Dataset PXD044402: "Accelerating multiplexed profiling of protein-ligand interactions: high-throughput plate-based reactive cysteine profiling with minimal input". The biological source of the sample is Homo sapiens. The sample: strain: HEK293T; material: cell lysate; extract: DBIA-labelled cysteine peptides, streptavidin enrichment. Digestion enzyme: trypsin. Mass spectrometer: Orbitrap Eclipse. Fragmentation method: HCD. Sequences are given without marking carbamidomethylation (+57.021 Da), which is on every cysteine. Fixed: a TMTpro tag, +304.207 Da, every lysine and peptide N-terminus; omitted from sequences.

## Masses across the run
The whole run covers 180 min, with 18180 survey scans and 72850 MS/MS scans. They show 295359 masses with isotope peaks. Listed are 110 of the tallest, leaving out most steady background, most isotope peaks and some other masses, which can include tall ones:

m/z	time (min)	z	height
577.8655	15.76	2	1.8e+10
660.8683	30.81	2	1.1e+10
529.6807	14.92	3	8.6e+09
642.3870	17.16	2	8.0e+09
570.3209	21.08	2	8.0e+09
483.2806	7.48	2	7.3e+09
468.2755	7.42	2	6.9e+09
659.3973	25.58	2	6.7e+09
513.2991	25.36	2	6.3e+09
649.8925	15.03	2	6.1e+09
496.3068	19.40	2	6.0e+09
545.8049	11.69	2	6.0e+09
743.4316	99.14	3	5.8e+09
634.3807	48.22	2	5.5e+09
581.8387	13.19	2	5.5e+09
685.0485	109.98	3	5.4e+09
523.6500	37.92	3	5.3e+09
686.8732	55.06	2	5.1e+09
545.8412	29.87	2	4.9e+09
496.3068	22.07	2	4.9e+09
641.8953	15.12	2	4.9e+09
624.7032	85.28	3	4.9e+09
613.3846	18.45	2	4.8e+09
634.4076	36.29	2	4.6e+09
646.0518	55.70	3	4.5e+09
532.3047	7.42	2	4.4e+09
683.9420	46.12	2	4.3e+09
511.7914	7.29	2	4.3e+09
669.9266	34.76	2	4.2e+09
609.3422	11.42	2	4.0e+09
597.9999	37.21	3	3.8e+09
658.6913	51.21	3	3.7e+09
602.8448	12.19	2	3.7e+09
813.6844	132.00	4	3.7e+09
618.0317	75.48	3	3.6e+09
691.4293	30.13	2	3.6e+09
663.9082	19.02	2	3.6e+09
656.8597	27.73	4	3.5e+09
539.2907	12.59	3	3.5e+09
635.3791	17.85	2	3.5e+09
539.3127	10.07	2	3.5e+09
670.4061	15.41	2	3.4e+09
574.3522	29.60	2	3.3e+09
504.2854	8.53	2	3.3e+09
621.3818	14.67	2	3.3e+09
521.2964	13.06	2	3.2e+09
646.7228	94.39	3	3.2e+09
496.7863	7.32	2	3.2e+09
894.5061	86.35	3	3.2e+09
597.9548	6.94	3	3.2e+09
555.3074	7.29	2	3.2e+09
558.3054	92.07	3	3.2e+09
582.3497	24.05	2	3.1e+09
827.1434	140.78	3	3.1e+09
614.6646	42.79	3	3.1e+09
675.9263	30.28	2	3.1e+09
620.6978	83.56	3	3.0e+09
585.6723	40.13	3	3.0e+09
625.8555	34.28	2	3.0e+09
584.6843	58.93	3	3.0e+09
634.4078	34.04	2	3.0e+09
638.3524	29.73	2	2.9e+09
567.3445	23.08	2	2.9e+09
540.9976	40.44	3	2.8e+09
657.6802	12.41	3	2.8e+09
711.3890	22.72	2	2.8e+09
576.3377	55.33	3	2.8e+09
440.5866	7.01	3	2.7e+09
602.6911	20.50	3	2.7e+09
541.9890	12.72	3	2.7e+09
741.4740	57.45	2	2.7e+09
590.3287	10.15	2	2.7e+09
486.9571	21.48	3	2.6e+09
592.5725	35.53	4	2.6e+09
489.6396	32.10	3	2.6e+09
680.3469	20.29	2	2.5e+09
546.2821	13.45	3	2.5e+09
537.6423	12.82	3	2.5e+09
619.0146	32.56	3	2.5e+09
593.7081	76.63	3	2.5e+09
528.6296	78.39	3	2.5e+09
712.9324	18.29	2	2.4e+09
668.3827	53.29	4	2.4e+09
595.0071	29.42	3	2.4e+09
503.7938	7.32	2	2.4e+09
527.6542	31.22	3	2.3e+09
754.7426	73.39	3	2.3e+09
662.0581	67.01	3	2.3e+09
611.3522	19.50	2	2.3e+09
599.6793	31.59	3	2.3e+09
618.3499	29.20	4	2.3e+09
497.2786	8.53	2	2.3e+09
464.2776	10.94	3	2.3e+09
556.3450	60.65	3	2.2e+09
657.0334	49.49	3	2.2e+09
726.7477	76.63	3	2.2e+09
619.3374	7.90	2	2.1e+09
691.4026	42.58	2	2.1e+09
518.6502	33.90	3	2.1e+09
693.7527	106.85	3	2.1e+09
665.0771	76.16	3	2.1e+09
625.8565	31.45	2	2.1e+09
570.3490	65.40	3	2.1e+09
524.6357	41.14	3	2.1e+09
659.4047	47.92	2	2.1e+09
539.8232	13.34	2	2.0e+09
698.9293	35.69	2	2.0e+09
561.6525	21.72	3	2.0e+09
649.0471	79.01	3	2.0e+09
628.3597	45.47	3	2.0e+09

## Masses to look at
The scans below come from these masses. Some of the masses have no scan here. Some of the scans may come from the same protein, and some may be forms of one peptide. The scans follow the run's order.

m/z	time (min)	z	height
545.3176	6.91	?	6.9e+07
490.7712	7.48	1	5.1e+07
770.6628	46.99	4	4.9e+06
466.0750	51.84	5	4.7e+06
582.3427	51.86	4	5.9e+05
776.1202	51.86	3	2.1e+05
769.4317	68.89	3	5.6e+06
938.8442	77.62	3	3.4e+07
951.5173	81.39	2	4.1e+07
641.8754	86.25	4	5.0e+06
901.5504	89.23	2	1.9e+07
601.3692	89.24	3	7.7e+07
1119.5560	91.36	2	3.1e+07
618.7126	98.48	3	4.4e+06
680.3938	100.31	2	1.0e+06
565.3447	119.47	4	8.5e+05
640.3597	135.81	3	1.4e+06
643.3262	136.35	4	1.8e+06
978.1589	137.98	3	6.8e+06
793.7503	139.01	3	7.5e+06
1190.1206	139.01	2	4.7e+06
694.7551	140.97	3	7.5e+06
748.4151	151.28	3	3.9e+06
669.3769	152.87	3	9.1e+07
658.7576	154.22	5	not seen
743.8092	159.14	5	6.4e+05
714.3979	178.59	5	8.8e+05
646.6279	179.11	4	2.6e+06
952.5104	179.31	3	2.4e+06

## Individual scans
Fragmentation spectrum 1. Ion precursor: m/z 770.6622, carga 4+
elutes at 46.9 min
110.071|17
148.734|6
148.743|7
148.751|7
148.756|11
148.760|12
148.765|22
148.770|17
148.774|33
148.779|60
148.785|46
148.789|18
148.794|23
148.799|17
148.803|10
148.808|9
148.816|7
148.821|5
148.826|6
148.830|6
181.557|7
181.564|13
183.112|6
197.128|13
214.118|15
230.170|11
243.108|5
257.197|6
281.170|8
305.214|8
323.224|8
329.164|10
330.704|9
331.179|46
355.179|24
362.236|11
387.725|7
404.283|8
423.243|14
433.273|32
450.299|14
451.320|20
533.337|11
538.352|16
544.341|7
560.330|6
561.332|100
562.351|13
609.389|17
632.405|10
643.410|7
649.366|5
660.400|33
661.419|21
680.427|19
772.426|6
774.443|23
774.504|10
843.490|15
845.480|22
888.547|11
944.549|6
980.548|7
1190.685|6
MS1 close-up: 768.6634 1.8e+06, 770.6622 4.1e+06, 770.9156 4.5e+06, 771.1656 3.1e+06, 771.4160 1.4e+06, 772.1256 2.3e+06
Annotated peaks:
- b1, 362.24
- b2, 433.27
- b3, 561.33
- b4, 660.40
- b5, 774.44
- b6, 845.48
- b7, 944.55
- a3, 533.34
- a4, 632.41
- immonium H, 110.07
- intact tag, 305.21
Proposed peptides: {"GAQVNAVNQNGCTPLHYAASKNR via the M+1 peak": "85%", "GAQVNAVNQN(deam)GCTPLHYAASKNR": "5%"}

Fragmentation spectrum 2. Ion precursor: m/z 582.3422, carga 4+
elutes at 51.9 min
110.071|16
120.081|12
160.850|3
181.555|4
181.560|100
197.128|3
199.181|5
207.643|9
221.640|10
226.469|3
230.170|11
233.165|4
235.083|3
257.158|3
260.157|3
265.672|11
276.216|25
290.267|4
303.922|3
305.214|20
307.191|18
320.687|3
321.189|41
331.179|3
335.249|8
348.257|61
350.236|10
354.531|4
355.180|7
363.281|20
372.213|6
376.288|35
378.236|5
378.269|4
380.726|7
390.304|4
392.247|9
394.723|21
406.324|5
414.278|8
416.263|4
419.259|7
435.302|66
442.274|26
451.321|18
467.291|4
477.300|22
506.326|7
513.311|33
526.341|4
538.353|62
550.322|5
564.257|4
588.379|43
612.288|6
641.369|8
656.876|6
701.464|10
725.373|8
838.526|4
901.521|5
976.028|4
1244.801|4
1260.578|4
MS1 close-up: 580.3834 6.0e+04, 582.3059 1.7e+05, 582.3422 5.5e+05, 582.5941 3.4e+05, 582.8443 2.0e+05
Annotated peaks:
- y1, 451.32
- y2, 588.38
- y3, 701.46
- y4, 838.53
- y6^2+, 550.32
- y8^2+, 656.88
- b1, 442.27
- b1^2+, 221.64
- b2, 513.31
- b2^2+, 257.16
- b3, 641.37
- b3^2+, 321.19
- b4^2+, 394.72
- b5, 901.52
- a1, 414.28
- immonium H, 110.07
- immonium F, 120.08
- intact tag, 305.21
Proposed peptides: {"HAQFLLVNFNHIHK": "99%"}

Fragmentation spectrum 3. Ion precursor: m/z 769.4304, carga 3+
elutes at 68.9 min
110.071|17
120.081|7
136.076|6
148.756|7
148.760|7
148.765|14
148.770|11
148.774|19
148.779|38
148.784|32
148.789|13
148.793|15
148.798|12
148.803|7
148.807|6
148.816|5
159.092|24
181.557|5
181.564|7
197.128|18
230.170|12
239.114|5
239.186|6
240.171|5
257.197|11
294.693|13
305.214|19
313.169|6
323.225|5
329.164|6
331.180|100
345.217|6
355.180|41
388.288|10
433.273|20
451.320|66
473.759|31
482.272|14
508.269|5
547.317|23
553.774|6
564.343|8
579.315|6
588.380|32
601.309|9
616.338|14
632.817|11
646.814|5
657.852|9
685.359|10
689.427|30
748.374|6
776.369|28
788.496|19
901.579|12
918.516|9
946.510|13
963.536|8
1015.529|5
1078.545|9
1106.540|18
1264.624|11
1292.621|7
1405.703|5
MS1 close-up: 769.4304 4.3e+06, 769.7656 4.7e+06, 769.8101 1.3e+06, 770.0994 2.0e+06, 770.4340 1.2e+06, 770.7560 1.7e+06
Annotated peaks:
- y9, 1106.54
- y9^2+, 553.77
- b4, 689.43
- b5, 788.50
- immonium Y, 136.08
- intact tag, 305.21
Proposed peptides: {"LGDVVRVVGAYNQCPVVR via the M+1 peak": "20%", "EM(ox)VALSDNIPAGVTHK": "5%"}

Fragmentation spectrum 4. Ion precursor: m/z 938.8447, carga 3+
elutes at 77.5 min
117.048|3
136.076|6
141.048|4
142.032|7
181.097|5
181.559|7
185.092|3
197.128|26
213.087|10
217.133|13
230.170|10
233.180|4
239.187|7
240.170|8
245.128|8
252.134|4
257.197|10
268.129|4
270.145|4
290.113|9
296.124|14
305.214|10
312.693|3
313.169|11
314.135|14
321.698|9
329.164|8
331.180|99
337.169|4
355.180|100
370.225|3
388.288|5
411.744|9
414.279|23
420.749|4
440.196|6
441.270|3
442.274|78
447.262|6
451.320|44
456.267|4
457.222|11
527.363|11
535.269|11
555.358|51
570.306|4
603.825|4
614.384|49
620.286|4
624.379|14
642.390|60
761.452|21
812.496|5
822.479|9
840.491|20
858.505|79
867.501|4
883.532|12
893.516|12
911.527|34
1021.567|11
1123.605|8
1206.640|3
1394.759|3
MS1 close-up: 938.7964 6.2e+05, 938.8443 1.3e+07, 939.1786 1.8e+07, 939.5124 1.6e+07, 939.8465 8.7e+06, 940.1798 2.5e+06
Annotated peaks: none made
Proposed peptides: unidentified

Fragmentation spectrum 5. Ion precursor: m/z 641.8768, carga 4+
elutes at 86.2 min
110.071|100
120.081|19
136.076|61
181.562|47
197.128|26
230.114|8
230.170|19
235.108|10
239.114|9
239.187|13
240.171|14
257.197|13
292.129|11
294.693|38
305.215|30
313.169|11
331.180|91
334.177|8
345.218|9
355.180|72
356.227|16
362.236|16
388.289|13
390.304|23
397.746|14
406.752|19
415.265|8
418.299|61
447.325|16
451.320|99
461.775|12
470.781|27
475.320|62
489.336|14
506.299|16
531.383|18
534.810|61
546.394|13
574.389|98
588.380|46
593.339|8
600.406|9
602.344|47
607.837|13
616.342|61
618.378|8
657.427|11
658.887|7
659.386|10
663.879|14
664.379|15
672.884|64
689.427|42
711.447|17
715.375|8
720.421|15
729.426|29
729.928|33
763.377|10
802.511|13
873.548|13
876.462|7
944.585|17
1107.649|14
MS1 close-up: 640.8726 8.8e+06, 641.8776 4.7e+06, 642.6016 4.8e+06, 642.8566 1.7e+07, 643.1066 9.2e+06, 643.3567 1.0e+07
Annotated peaks:
- y1, 451.32
- y2, 588.38
- y2^2+, 294.69
- y3, 689.43
- y3^2+, 345.22
- y4, 802.51
- y5, 873.55
- y6, 944.59
- y7, 1107.65
- y15^3+, 664.38
- b1, 362.24
- b2, 475.32
- b3, 574.39
- b4, 711.45
- b4^2+, 356.23
- b5^2+, 406.75
- b6^2+, 470.78
- b7^2+, 506.30
- b8^2+, 534.81
- b9^2+, 616.34
- b10^2+, 672.88
- b11^2+, 729.43
- b5-H2O^2+, 397.75
- b6-H2O^2+, 461.78
- b10-H2O^2+, 663.88
- b11-H2O^2+, 720.42
- a2, 447.33
- a3, 546.39
- int TQ, 230.11
- int YA, 235.11
- int HT, 239.11
- int AGY, 292.13
- int GYL, 334.18
- immonium H, 110.07
- immonium Y, 136.08
- intact tag, 305.22
- b11^2+ 13C, 729.93
Proposed peptides: {"GIVHTQAGYLLYAALTHK": "99%"}

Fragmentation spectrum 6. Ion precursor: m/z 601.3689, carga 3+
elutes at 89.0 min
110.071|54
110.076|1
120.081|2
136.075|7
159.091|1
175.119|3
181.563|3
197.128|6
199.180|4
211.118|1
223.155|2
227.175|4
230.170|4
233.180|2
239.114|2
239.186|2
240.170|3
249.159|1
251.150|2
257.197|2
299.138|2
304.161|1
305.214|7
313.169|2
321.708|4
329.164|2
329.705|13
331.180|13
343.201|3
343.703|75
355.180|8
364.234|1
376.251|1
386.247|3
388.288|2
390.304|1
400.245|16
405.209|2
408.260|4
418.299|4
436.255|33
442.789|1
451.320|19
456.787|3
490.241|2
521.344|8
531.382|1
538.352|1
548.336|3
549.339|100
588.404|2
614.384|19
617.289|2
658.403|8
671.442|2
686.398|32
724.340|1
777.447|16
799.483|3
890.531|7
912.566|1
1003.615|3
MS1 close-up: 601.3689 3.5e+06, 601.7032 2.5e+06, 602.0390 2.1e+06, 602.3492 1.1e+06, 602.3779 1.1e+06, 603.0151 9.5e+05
Annotated peaks:
- y1, 451.32
- y2, 614.38
- y3, 777.45
- y4, 890.53
- y5, 1003.62
- b1, 436.26
- b2, 549.34
- b3, 686.40
- b3^2+, 343.70
- b4, 799.48
- b4^2+, 400.25
- b5, 912.57
- b5^2+, 456.79
- a1, 408.26
- a2, 521.34
- a3, 658.40
- int IL-CO, 199.18
- int IH-CO, 223.16
- int IL, 227.18
- int IH, 251.15
- int IHI, 364.23
- immonium H, 110.07
- immonium Y, 136.08
- intact tag, 305.21
Proposed peptides: {"MIHILLYYK": "99%"}

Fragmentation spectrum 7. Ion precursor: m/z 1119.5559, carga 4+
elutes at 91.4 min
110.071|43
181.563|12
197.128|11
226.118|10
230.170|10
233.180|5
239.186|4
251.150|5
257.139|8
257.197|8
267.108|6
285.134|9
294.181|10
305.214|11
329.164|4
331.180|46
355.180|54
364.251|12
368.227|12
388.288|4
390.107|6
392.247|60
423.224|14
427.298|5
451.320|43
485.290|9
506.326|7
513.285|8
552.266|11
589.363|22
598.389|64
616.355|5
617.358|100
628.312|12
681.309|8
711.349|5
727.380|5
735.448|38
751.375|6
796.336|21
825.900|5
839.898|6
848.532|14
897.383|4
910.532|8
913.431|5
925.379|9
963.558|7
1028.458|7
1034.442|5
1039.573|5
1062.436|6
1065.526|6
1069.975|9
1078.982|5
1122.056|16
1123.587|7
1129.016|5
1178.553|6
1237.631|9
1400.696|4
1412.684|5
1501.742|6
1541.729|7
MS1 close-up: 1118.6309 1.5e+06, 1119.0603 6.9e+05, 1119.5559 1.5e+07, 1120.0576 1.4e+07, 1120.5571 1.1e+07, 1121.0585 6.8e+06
Annotated peaks:
- y1, 451.32
- y2, 598.39
- y3, 735.45
- y3^2+, 368.23
- y4, 848.53
- y5, 963.56
- y6, 1123.59
- y7, 1237.63
- y8, 1400.70
- y9, 1501.74
- y9^2+, 751.38
- b9-H2O^2+, 617.36
- int PQ, 226.12
- int LH, 251.15
- int HF-CO, 257.14
- int HF, 285.13
- int NCD, 390.11
- immonium H, 110.07
- intact tag, 305.21
Proposed peptides: {"RGRSPQPPAEEDEDDFDDTLVAIDTYNCDLHFK via the M+1 peak": "85%"}

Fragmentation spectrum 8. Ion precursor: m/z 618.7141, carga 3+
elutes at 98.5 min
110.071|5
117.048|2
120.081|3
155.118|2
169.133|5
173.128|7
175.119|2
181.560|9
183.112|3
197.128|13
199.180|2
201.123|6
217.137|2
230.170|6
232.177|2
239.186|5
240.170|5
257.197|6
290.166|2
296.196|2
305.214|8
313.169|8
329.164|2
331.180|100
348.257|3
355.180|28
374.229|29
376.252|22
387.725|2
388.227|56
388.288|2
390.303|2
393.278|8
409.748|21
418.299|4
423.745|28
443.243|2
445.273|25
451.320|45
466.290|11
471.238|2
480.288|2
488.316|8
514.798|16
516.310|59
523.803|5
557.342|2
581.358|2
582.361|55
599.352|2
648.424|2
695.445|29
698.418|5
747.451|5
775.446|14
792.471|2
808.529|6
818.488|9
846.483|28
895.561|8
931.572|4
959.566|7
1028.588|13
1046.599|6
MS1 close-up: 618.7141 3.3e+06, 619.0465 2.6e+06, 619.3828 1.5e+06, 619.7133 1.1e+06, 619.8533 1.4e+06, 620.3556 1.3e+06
Annotated peaks:
- y1, 451.32
- y2, 582.36
- y3, 695.45
- y4, 808.53
- b1, 376.25
- b5, 818.49
- b6, 931.57
- b7, 1046.60
- b7-H2O, 1028.59
- a1, 348.26
- intact tag, 305.21
Proposed peptides: {"AVETLLDLIMK": "99%"}

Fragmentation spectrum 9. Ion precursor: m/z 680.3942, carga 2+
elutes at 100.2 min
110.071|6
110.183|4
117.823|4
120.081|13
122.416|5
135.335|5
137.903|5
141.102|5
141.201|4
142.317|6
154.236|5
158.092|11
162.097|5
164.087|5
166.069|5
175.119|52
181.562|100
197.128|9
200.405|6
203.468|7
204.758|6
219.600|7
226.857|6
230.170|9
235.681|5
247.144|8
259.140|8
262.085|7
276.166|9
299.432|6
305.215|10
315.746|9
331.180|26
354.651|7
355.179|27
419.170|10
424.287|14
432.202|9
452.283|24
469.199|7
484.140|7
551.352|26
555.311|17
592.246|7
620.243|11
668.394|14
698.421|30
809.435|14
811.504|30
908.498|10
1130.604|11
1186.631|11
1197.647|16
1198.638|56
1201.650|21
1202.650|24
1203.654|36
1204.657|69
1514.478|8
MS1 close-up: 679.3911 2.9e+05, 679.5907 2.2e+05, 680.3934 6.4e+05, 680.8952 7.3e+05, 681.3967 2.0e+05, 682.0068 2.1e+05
Annotated peaks:
- y1, 175.12
- y2, 276.17
- y6, 809.44
- y7, 908.50
- b1, 452.28
- b2, 551.35
- b3, 698.42
- b4, 811.50
- y1-NH3, 158.09
- y2-NH3, 259.14
- y3-NH3, 419.17
- a1, 424.29
- immonium F, 120.08
- intact tag, 305.22
Proposed peptides: {"FVFLLCTR": "98%"}

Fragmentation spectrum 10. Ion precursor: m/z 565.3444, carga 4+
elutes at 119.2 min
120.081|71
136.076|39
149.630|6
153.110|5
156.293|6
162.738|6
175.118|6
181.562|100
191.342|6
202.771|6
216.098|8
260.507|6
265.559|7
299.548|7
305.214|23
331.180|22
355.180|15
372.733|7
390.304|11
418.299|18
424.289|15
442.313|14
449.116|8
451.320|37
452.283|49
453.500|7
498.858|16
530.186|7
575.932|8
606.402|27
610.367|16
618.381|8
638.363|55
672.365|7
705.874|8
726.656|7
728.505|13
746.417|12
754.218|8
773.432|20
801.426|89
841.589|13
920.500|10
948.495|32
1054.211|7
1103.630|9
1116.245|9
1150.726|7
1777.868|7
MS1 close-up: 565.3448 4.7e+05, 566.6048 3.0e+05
Annotated peaks:
- y1, 451.32
- y2^2+, 442.31
- y3^2+, 498.86
- y5^2+, 606.40
- b1, 452.28
- b2, 638.36
- b3, 801.43
- b4, 948.50
- a1, 424.29
- a2, 610.37
- a3, 773.43
- a4, 920.50
- int SQ, 216.10
- immonium F, 120.08
- immonium Y, 136.08
- intact tag, 305.21
Proposed peptides: {"FWYFVSQLKK": "99%"}

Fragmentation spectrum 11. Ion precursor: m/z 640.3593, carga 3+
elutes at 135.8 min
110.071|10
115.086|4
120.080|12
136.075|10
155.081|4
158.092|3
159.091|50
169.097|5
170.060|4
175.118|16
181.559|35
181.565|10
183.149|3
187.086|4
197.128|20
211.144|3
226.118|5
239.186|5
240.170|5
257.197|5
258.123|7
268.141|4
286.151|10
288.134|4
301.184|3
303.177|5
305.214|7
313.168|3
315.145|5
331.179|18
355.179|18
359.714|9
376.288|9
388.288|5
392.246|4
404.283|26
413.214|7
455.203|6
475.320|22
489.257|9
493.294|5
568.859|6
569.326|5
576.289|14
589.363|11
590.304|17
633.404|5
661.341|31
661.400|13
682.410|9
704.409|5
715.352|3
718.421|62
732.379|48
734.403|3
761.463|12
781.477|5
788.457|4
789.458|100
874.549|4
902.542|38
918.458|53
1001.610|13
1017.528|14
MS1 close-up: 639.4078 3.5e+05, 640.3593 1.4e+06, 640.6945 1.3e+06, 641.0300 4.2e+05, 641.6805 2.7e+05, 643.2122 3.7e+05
Annotated peaks:
- y1, 175.12
- y2, 303.18
- y3, 489.26
- y4, 590.30
- y5, 661.34
- y6, 732.38
- y7, 918.46
- y8, 1017.53
- b1, 404.28
- b2, 475.32
- b3, 661.40
- b4, 718.42
- b5, 789.46
- b6, 902.54
- b7, 1001.61
- y1-NH3, 158.09
- y2-NH3, 286.15
- y6-NH3, 715.35
- a1, 376.29
- a3, 633.40
- a5, 761.46
- a6, 874.55
- int AW, 258.12
- int TW, 288.13
- int WQ, 315.15
- immonium W, 159.09
- intact tag, 305.21
Proposed peptides: {"VAWGALVWAATWQR": "99%"}

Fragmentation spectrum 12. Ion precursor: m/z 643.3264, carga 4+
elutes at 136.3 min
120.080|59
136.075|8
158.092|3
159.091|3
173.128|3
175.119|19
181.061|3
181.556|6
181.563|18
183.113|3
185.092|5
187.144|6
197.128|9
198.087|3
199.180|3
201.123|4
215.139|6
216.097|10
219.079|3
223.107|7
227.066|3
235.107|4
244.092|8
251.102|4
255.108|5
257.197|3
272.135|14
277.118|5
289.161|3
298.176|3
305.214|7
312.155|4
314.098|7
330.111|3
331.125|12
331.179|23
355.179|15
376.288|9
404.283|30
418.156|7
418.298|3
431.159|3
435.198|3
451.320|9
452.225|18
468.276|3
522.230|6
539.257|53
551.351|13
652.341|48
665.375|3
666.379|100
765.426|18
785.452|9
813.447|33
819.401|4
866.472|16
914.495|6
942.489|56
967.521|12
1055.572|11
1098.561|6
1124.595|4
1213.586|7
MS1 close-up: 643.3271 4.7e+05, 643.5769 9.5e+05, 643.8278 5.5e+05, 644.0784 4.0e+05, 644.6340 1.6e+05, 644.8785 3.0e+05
Annotated peaks:
- y1, 175.12
- y2, 289.16
- y3, 452.23
- y4, 539.26
- y5, 652.34
- y6, 765.43
- y7, 866.47
- y8, 967.52
- y9, 1098.56
- y10, 1213.59
- b1, 404.28
- b2, 551.35
- b3, 666.38
- b4, 813.45
- b5, 942.49
- b6, 1055.57
- y1-NH3, 158.09
- y2-NH3, 272.14
- y3-NH3, 435.20
- y4-NH3, 522.23
- b7-H2O, 1124.60
- a1, 376.29
- a4, 785.45
- a5, 914.50
- int LS-CO, 173.13
- int LS-H2O, 183.11
- int TL-CO, 187.14
- int TL-H2O, 197.13
- int SQ-H2O, 198.09
- int LS, 201.12
- int TL, 215.14
- int SQ, 216.10
- int SY-CO, 223.11
- int QD, 244.09
- int SY, 251.10
- int FE, 277.12
- int SQD, 331.13
- int SSQD, 418.16
- immonium F, 120.08
- immonium Y, 136.08
- intact tag, 305.21
Proposed peptides: {"VFDFELSSQDMTTLLSYNR": "99%"}

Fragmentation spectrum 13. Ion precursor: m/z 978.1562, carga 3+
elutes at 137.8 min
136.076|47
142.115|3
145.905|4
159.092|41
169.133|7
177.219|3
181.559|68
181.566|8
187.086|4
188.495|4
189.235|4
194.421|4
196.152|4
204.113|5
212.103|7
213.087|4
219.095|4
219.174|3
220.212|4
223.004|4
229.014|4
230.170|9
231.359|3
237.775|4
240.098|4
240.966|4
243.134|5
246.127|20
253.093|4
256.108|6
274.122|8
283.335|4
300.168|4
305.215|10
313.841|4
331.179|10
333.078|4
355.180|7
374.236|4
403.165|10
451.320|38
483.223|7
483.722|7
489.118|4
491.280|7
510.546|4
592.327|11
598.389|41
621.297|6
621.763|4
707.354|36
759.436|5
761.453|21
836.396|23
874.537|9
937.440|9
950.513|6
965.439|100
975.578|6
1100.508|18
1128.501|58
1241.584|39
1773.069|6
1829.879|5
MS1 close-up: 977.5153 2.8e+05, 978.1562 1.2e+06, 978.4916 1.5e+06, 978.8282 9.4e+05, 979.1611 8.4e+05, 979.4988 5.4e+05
Annotated peaks:
- y1, 451.32
- y2, 598.39
- y3, 761.45
- y4, 874.54
- y5, 975.58
- b2, 491.28
- b3, 592.33
- b4, 707.35
- b5, 836.40
- b6, 965.44
- b7, 1128.50
- b8, 1241.58
- a6, 937.44
- a7, 1100.51
- int IE, 243.13
- int CI-CO, 246.13
- int CI, 274.12
- int LW, 300.17
- int CIE, 403.17
- immonium Y, 136.08
- immonium W, 159.09
- intact tag, 305.22
Proposed peptides: {"GETDEEYLWCIEQTLYFK": "99%"}

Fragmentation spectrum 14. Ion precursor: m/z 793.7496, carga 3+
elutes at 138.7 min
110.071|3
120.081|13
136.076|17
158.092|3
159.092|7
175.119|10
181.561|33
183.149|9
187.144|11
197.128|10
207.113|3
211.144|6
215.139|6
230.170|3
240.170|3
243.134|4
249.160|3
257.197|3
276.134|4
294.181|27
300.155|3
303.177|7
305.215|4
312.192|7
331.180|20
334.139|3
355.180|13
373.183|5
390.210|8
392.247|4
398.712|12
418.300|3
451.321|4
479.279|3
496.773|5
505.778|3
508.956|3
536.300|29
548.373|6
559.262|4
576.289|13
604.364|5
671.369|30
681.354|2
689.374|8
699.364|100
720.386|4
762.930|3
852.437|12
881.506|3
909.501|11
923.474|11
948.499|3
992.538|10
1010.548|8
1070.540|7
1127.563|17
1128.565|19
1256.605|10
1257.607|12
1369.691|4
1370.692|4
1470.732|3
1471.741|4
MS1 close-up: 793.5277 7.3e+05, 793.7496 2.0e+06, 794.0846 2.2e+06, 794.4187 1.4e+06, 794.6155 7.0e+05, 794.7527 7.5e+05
Annotated peaks:
- y1, 175.12
- y3, 303.18
- y4, 390.21
- y5, 576.29
- y6, 689.37
- y7, 852.44
- y8, 923.47
- y9, 1070.54
- y10, 1127.56
- y11, 1256.61
- y12, 1369.69
- y13, 1470.73
- b1, 392.25
- b2, 479.28
- b3, 536.30
- b4, 699.36
- b6, 909.50
- b7, 1010.55
- y1-NH3, 158.09
- y4-NH3, 373.18
- y5-NH3, 559.26
- y6-H2O, 671.37
- b4-H2O, 681.35
- b7-H2O, 992.54
- a6, 881.51
- int PL-CO, 183.15
- int LT-CO, 187.14
- int LT-H2O, 197.13
- int PL, 211.14
- int LT, 215.14
- int IE, 243.13
- int GFA, 276.13
- int PLT-H2O, 294.18
- int IEG, 300.16
- int PLT, 312.19
- int EGF, 334.14
- immonium F, 120.08
- immonium Y, 136.08
- immonium W, 159.09
- intact tag, 305.22
- y10 13C, 1128.57
- y11 13C, 1257.61
- y12 13C, 1370.69
- y13 13C, 1471.74
Proposed peptides: {"SSGYPLTIEGFAYLWSGAR": "99%"}

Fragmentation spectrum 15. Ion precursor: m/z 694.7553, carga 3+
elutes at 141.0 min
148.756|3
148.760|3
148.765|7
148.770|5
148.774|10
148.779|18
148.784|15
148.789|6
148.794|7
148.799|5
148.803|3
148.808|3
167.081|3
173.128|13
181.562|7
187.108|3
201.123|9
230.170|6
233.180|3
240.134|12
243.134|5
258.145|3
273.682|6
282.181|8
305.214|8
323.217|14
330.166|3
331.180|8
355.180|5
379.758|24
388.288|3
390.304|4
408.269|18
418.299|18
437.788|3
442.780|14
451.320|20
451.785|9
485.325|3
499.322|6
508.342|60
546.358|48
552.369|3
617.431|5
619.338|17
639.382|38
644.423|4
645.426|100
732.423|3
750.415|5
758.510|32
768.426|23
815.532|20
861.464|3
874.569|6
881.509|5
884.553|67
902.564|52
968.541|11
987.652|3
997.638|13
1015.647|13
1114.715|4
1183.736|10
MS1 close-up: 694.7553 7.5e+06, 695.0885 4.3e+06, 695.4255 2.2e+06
Annotated peaks:
- y1, 451.32
- y2, 508.34
- y3, 639.38
- y4, 768.43
- y5, 881.51
- y6, 968.54
- b1, 418.30
- b2, 546.36
- b3, 645.43
- b4, 758.51
- b5, 815.53
- b6, 902.56
- b7, 1015.65
- b8, 1114.72
- y4-H2O, 750.42
- b6-H2O, 884.55
- b7-H2O, 997.64
- b9-H2O, 1183.74
- a1, 390.30
- a3, 617.43
- a6, 874.57
- a7, 987.65
- int SL-CO, 173.13
- int VS, 187.11
- int SL, 201.12
- int LGS-H2O, 240.13
- int LE, 243.13
- int LGS, 258.15
- int SLE, 330.17
- intact tag, 305.21
Proposed peptides: {"IQVLGSLVSLEMGK": "99%"}

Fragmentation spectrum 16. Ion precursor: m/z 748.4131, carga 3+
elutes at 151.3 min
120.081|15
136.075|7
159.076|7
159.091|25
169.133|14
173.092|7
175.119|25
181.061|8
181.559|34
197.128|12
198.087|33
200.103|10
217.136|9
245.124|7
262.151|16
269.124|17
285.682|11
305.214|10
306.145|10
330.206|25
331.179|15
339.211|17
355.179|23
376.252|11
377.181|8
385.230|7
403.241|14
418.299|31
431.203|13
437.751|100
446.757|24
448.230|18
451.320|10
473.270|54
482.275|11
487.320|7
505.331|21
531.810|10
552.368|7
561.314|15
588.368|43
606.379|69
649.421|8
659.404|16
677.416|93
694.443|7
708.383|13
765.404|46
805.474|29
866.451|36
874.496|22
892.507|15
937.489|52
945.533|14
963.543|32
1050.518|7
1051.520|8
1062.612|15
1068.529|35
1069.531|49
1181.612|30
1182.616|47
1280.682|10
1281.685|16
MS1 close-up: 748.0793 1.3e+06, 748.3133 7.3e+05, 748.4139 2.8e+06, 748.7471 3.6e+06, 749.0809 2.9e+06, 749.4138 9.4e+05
Annotated peaks:
- y1, 175.12
- y2, 262.15
- y3, 448.23
- y4, 561.31
- y5, 708.38
- y6, 765.40
- y7, 866.45
- y8, 937.49
- y9, 1068.53
- y10, 1181.61
- y11, 1280.68
- b1, 418.30
- b2, 505.33
- b3, 606.38
- b4, 677.42
- b5, 805.47
- b6, 892.51
- b7, 963.54
- b8, 1062.61
- y2-NH3, 245.12
- y3-NH3, 431.20
- y9-H2O, 1050.52
- b2-H2O, 487.32
- b3-H2O, 588.37
- b4-H2O, 659.40
- b6-H2O, 874.50
- b7-H2O, 945.53
- a4, 649.42
- int SA, 159.08
- int TA, 173.09
- int AQ, 200.10
- int TGF, 306.15
- int ATGF, 377.18
- immonium F, 120.08
- immonium W, 159.09
- intact tag, 305.21
- y9-H2O 13C, 1051.52
Proposed peptides: {"LSTAQSAVLMATGFIWSR": "99%"}

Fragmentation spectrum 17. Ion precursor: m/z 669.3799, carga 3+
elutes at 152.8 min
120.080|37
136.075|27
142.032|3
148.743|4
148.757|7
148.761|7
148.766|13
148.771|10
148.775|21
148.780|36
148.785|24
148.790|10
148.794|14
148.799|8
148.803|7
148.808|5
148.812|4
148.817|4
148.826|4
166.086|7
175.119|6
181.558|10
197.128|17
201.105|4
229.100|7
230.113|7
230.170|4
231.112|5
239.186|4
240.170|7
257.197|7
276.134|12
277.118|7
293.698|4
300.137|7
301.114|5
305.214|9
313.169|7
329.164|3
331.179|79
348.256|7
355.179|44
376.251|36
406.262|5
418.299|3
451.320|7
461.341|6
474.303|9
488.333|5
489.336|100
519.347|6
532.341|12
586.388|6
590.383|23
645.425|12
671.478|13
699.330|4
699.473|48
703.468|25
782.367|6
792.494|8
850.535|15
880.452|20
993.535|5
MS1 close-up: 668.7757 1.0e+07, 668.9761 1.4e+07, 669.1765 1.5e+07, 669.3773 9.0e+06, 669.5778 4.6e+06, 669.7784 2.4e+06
Annotated peaks:
- y1, 175.12
- y4, 474.30
- y8, 880.45
- y9, 993.54
- b1, 406.26
- b2, 519.35
- b3, 590.38
- b4, 703.47
- b5, 850.54
- immonium F, 120.08
- immonium Y, 136.08
- intact tag, 305.21
Proposed peptides: {"TIALFYLGSFDSIVR": "99%"}

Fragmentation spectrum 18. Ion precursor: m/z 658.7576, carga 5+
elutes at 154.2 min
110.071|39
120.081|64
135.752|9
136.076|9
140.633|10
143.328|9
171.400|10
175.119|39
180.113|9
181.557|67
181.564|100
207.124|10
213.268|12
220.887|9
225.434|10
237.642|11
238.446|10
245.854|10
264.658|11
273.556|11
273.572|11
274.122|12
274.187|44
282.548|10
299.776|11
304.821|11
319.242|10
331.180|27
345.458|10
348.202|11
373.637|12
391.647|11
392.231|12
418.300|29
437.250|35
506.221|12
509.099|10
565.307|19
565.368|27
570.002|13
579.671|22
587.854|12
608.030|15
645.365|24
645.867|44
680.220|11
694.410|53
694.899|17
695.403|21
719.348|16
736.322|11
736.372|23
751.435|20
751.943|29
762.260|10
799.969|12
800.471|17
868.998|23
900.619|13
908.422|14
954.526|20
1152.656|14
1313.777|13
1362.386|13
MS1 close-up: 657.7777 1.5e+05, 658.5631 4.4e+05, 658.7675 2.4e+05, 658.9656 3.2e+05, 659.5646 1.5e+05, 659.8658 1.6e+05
Annotated peaks:
- y1, 175.12
- y2, 274.19
- y3, 437.25
- y4, 565.31
- y6, 736.37
- y8, 908.42
- b1, 418.30
- b2, 565.37
- b3, 694.41
- b5, 954.53
- b7, 1152.66
- b8^2+, 645.37
- b9^2+, 694.90
- b10^2+, 751.44
- b11^2+, 799.97
- y6-NH3, 719.35
- int LC, 274.12
- int LPH, 348.20
- immonium H, 110.07
- immonium F, 120.08
- immonium Y, 136.08
- b9^2+ 13C, 695.40
- b10^2+ 13C, 751.94
- b11^2+ 13C, 800.47
Proposed peptides: {"LFEPYVVHVLPHLLLCFGDGNQYVR": "99%"}

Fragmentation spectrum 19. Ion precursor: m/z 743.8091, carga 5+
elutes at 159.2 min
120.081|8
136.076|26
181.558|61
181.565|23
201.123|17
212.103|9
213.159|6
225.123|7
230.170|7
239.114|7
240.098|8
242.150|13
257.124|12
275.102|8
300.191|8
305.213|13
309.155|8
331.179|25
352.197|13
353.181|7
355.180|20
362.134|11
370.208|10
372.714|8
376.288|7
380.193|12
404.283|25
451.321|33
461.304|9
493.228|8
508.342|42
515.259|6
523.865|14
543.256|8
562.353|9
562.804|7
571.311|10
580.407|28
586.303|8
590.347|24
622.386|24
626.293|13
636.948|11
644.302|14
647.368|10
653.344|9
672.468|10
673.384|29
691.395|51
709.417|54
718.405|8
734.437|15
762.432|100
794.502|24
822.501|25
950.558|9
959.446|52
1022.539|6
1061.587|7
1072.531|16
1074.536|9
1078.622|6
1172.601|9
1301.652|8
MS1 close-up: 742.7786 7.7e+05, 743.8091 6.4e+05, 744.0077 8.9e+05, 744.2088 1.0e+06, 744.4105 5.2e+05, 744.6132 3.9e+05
Annotated peaks:
- y1, 451.32
- y2, 508.34
- y3, 622.39
- y4, 709.42
- y5, 822.50
- y6, 950.56
- y7, 1078.62
- b1, 404.28
- b2, 461.30
- b3, 590.35
- b4, 691.40
- b5, 762.43
- y7-NH3, 1061.59
- b4-H2O, 673.38
- a1, 376.29
- a3, 562.35
- a5, 734.44
- int TV, 201.12
- int PN, 212.10
- int LV, 213.16
- int IQ, 242.15
- int QQ, 257.12
- int SIV, 300.19
- int PPN, 309.16
- int IQQ, 370.21
- int APPN, 380.19
- int EYSI, 493.23
- int PPNAY, 543.26
- int PPNAYT, 644.30
- immonium Y, 136.08
- intact tag, 305.21
Proposed peptides: {"VGETAPPNAYTVTDLVEYSIVIQQLSNGK": "90%"}

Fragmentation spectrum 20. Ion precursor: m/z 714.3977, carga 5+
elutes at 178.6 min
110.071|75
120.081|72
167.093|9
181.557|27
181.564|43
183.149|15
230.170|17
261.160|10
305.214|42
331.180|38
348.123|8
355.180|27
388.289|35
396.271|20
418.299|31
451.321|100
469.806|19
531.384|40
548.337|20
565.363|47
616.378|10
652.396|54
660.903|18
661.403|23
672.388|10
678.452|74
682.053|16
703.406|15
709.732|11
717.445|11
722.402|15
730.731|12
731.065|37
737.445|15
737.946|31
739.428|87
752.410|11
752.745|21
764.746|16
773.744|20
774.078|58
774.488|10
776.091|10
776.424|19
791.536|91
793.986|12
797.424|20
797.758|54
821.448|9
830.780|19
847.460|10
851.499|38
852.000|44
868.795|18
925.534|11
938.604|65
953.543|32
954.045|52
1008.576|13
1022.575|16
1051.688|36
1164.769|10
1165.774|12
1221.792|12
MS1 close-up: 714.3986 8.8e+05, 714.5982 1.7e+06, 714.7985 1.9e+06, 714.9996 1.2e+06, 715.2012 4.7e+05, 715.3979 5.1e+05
Annotated peaks:
- y1, 451.32
- y2, 565.36
- y3, 652.40
- y4, 739.43
- b1, 418.30
- b2, 531.38
- b3, 678.45
- b4, 791.54
- b5, 938.60
- b6, 1051.69
- b7, 1164.77
- b8, 1221.79
- b10^2+, 737.45
- b11^2+, 793.99
- b12^2+, 851.50
- b14^2+, 953.54
- b16^3+, 730.73
- b17^3+, 773.74
- b18^3+, 797.42
- y2-NH3, 548.34
- y4-NH3, 722.40
- int LF, 261.16
- int M(ox)EA, 348.12
- immonium H, 110.07
- immonium F, 120.08
- intact tag, 305.21
- b18^3+ 13C, 797.76
- b12^2+ 13C, 852.00
- b14^2+ 13C, 954.05
- b7 13C, 1165.77
Proposed peptides: {"LLFIFLLGHDIDFGHM(ox)EAVNLLSSNK": "98%"}

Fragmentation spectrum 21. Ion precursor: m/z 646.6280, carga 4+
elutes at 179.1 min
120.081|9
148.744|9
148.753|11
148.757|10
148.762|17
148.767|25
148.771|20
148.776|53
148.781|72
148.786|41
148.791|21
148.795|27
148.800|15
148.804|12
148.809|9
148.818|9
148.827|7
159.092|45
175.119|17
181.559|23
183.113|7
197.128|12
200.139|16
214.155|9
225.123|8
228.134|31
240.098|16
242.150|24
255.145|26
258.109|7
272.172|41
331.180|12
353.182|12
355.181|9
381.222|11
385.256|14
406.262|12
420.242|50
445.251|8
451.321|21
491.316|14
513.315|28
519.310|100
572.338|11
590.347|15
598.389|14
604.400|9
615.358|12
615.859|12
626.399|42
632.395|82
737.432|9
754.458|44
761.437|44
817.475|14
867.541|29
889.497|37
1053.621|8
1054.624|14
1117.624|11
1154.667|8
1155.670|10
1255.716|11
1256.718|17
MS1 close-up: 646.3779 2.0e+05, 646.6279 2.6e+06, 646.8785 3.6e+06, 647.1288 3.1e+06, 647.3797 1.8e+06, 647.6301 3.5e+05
Annotated peaks:
- y1, 175.12
- y2, 272.17
- y3, 385.26
- y4, 513.32
- y5, 626.40
- y6, 754.46
- y7, 867.54
- y8, 1053.62
- y9, 1154.67
- y10, 1255.72
- b1, 420.24
- b2, 519.31
- b3, 632.40
- b4, 761.44
- b5, 889.50
- y2-NH3, 255.15
- y6-NH3, 737.43
- a2, 491.32
- a3, 604.40
- int LN-CO, 200.14
- int QL-CO, 214.16
- int LN, 228.13
- int EQ-H2O, 240.10
- int QL, 242.15
- int EQ, 258.11
- immonium W, 159.09
- y9 13C, 1155.67
- y10 13C, 1256.72
Proposed peptides: {"DVIEQLNLVTTWLQLQIPR": "99%"}

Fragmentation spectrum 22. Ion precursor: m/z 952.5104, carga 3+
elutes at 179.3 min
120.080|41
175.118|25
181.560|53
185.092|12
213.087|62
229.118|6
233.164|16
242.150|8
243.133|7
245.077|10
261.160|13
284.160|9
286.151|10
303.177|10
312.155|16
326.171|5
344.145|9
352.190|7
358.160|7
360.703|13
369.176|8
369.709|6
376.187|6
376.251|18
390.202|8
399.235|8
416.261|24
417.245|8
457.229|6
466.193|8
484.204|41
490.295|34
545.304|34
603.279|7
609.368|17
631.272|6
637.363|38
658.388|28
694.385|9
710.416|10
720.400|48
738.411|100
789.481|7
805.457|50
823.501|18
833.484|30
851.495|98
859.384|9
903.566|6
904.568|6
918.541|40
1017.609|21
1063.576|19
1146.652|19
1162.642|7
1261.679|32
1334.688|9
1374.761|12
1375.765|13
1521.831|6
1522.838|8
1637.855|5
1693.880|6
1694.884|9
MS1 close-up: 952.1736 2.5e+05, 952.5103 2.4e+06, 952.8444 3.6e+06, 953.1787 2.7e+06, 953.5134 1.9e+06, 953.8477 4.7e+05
Annotated peaks:
- y1, 175.12
- y2, 303.18
- y3, 416.26
- y4, 545.30
- y5, 658.39
- y6, 805.46
- y7, 918.54
- y8, 1017.61
- y9, 1146.65
- y10, 1261.68
- y11, 1374.76
- y12, 1521.83
- y14, 1693.88
- b1, 376.25
- b2, 490.30
- b3, 637.36
- b4, 738.41
- b5, 851.50
- b7, 1063.58
- b8, 1162.64
- b10, 1334.69
- y2-NH3, 286.15
- y3-NH3, 399.24
- b4-H2O, 720.40
- b5-H2O, 833.48
- a3, 609.37
- a4, 710.42
- a5, 823.50
- int PD-CO, 185.09
- int PD, 213.09
- int LD, 229.12
- int FL-CO, 233.16
- int LQ, 242.15
- int IE, 243.13
- int DE, 245.08
- int FL, 261.16
- int PDV, 312.16
- int LPD, 326.17
- int DEV, 344.15
- int LDE, 358.16
- int PDVG, 369.18
- int DFL, 376.19
- int FIE, 390.20
- int LDEV, 457.23
- int PDVGD, 484.20
- int PDVGDF, 631.27
- immonium F, 120.08
- y11 13C, 1375.77
- y12 13C, 1522.84
- y14 13C, 1694.88
Proposed peptides: {"ANFTLPDVGDFLDEVLFIELQR": "99%"}

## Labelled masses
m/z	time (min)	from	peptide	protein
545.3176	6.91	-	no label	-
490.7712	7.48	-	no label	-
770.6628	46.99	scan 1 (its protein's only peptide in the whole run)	GAQVNAVNQNGCTPLHYAASKNR via the M+1 peak	PSMD10 (rests on one peptide)
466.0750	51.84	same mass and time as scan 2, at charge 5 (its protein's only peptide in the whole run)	HAQFLLVNFNHIHK	PI4KA (rests on one peptide)
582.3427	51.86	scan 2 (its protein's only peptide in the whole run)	HAQFLLVNFNHIHK	PI4KA (rests on one peptide)
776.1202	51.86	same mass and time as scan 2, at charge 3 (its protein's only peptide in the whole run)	HAQFLLVNFNHIHK	PI4KA (rests on one peptide)
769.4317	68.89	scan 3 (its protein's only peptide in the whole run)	LGDVVRVVGAYNQCPVVR via the M+1 peak (only a guess)	GHDC, if the peptide is right (rests on one peptide)
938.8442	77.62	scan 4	no label	-
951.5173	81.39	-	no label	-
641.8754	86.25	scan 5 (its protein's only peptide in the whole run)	GIVHTQAGYLLYAALTHK	ACSS1 (rests on one peptide)
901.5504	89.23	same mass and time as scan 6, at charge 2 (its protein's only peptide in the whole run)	MIHILLYYK	PSMD10 (rests on one peptide)
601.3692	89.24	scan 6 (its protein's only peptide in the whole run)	MIHILLYYK	PSMD10 (rests on one peptide)
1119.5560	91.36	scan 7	RGRSPQPPAEEDEDDFDDTLVAIDTYNCDLHFK via the M+1 peak	HNRNPUL1
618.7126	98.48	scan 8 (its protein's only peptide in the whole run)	AVETLLDLIMK	RAB27B (rests on one peptide)
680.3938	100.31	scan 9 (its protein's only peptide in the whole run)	FVFLLCTR	CHD6 (or a close relative) (rests on one peptide)
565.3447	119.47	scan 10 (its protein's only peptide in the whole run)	FWYFVSQLKK	RPL18A (rests on one peptide)
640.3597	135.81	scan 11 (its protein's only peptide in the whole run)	VAWGALVWAATWQR	GHDC (rests on one peptide)
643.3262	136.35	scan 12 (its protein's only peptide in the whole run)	VFDFELSSQDMTTLLSYNR	AKR1B1 (rests on one peptide)
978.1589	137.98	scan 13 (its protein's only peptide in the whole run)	GETDEEYLWCIEQTLYFK	AHCY (rests on one peptide)
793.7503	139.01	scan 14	SSGYPLTIEGFAYLWSGAR	HNRNPUL1
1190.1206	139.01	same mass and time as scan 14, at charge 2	SSGYPLTIEGFAYLWSGAR	HNRNPUL1
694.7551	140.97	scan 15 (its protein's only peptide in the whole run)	IQVLGSLVSLEMGK	ALDH7A1 (rests on one peptide)
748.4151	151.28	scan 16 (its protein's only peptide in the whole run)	LSTAQSAVLMATGFIWSR	MPC2 (rests on one peptide)
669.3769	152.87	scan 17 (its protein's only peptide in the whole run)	TIALFYLGSFDSIVR	KDSR (rests on one peptide)
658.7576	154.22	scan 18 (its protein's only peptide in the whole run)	LFEPYVVHVLPHLLLCFGDGNQYVR	GCN1 (rests on one peptide)
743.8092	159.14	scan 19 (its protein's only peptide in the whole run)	VGETAPPNAYTVTDLVEYSIVIQQLSNGK	DDOST (rests on one peptide)
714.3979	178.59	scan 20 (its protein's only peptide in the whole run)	LLFIFLLGHDIDFGHM(ox)EAVNLLSSNK	AP2A1 (rests on one peptide)
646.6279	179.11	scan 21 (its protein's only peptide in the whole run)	DVIEQLNLVTTWLQLQIPR	PSME1 (rests on one peptide)
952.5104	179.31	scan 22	ANFTLPDVGDFLDEVLFIELQR	HNRNPUL1

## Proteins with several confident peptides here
- Scans 1 and 6: 2 peptides of 26S proteasome non-ATPase regulatory subunit 10 (PSMD10, O75832). These scans cover residues 96-118 and 154-162 of its 226 residues.
- Scans 7, 14 and 22: 3 peptides of Heterogeneous nuclear ribonucleoprotein U-like protein 1 (HNRNPUL1, Q9BUJ2). These scans cover residues 191-223, 229-247 and 563-584 of its 856 residues.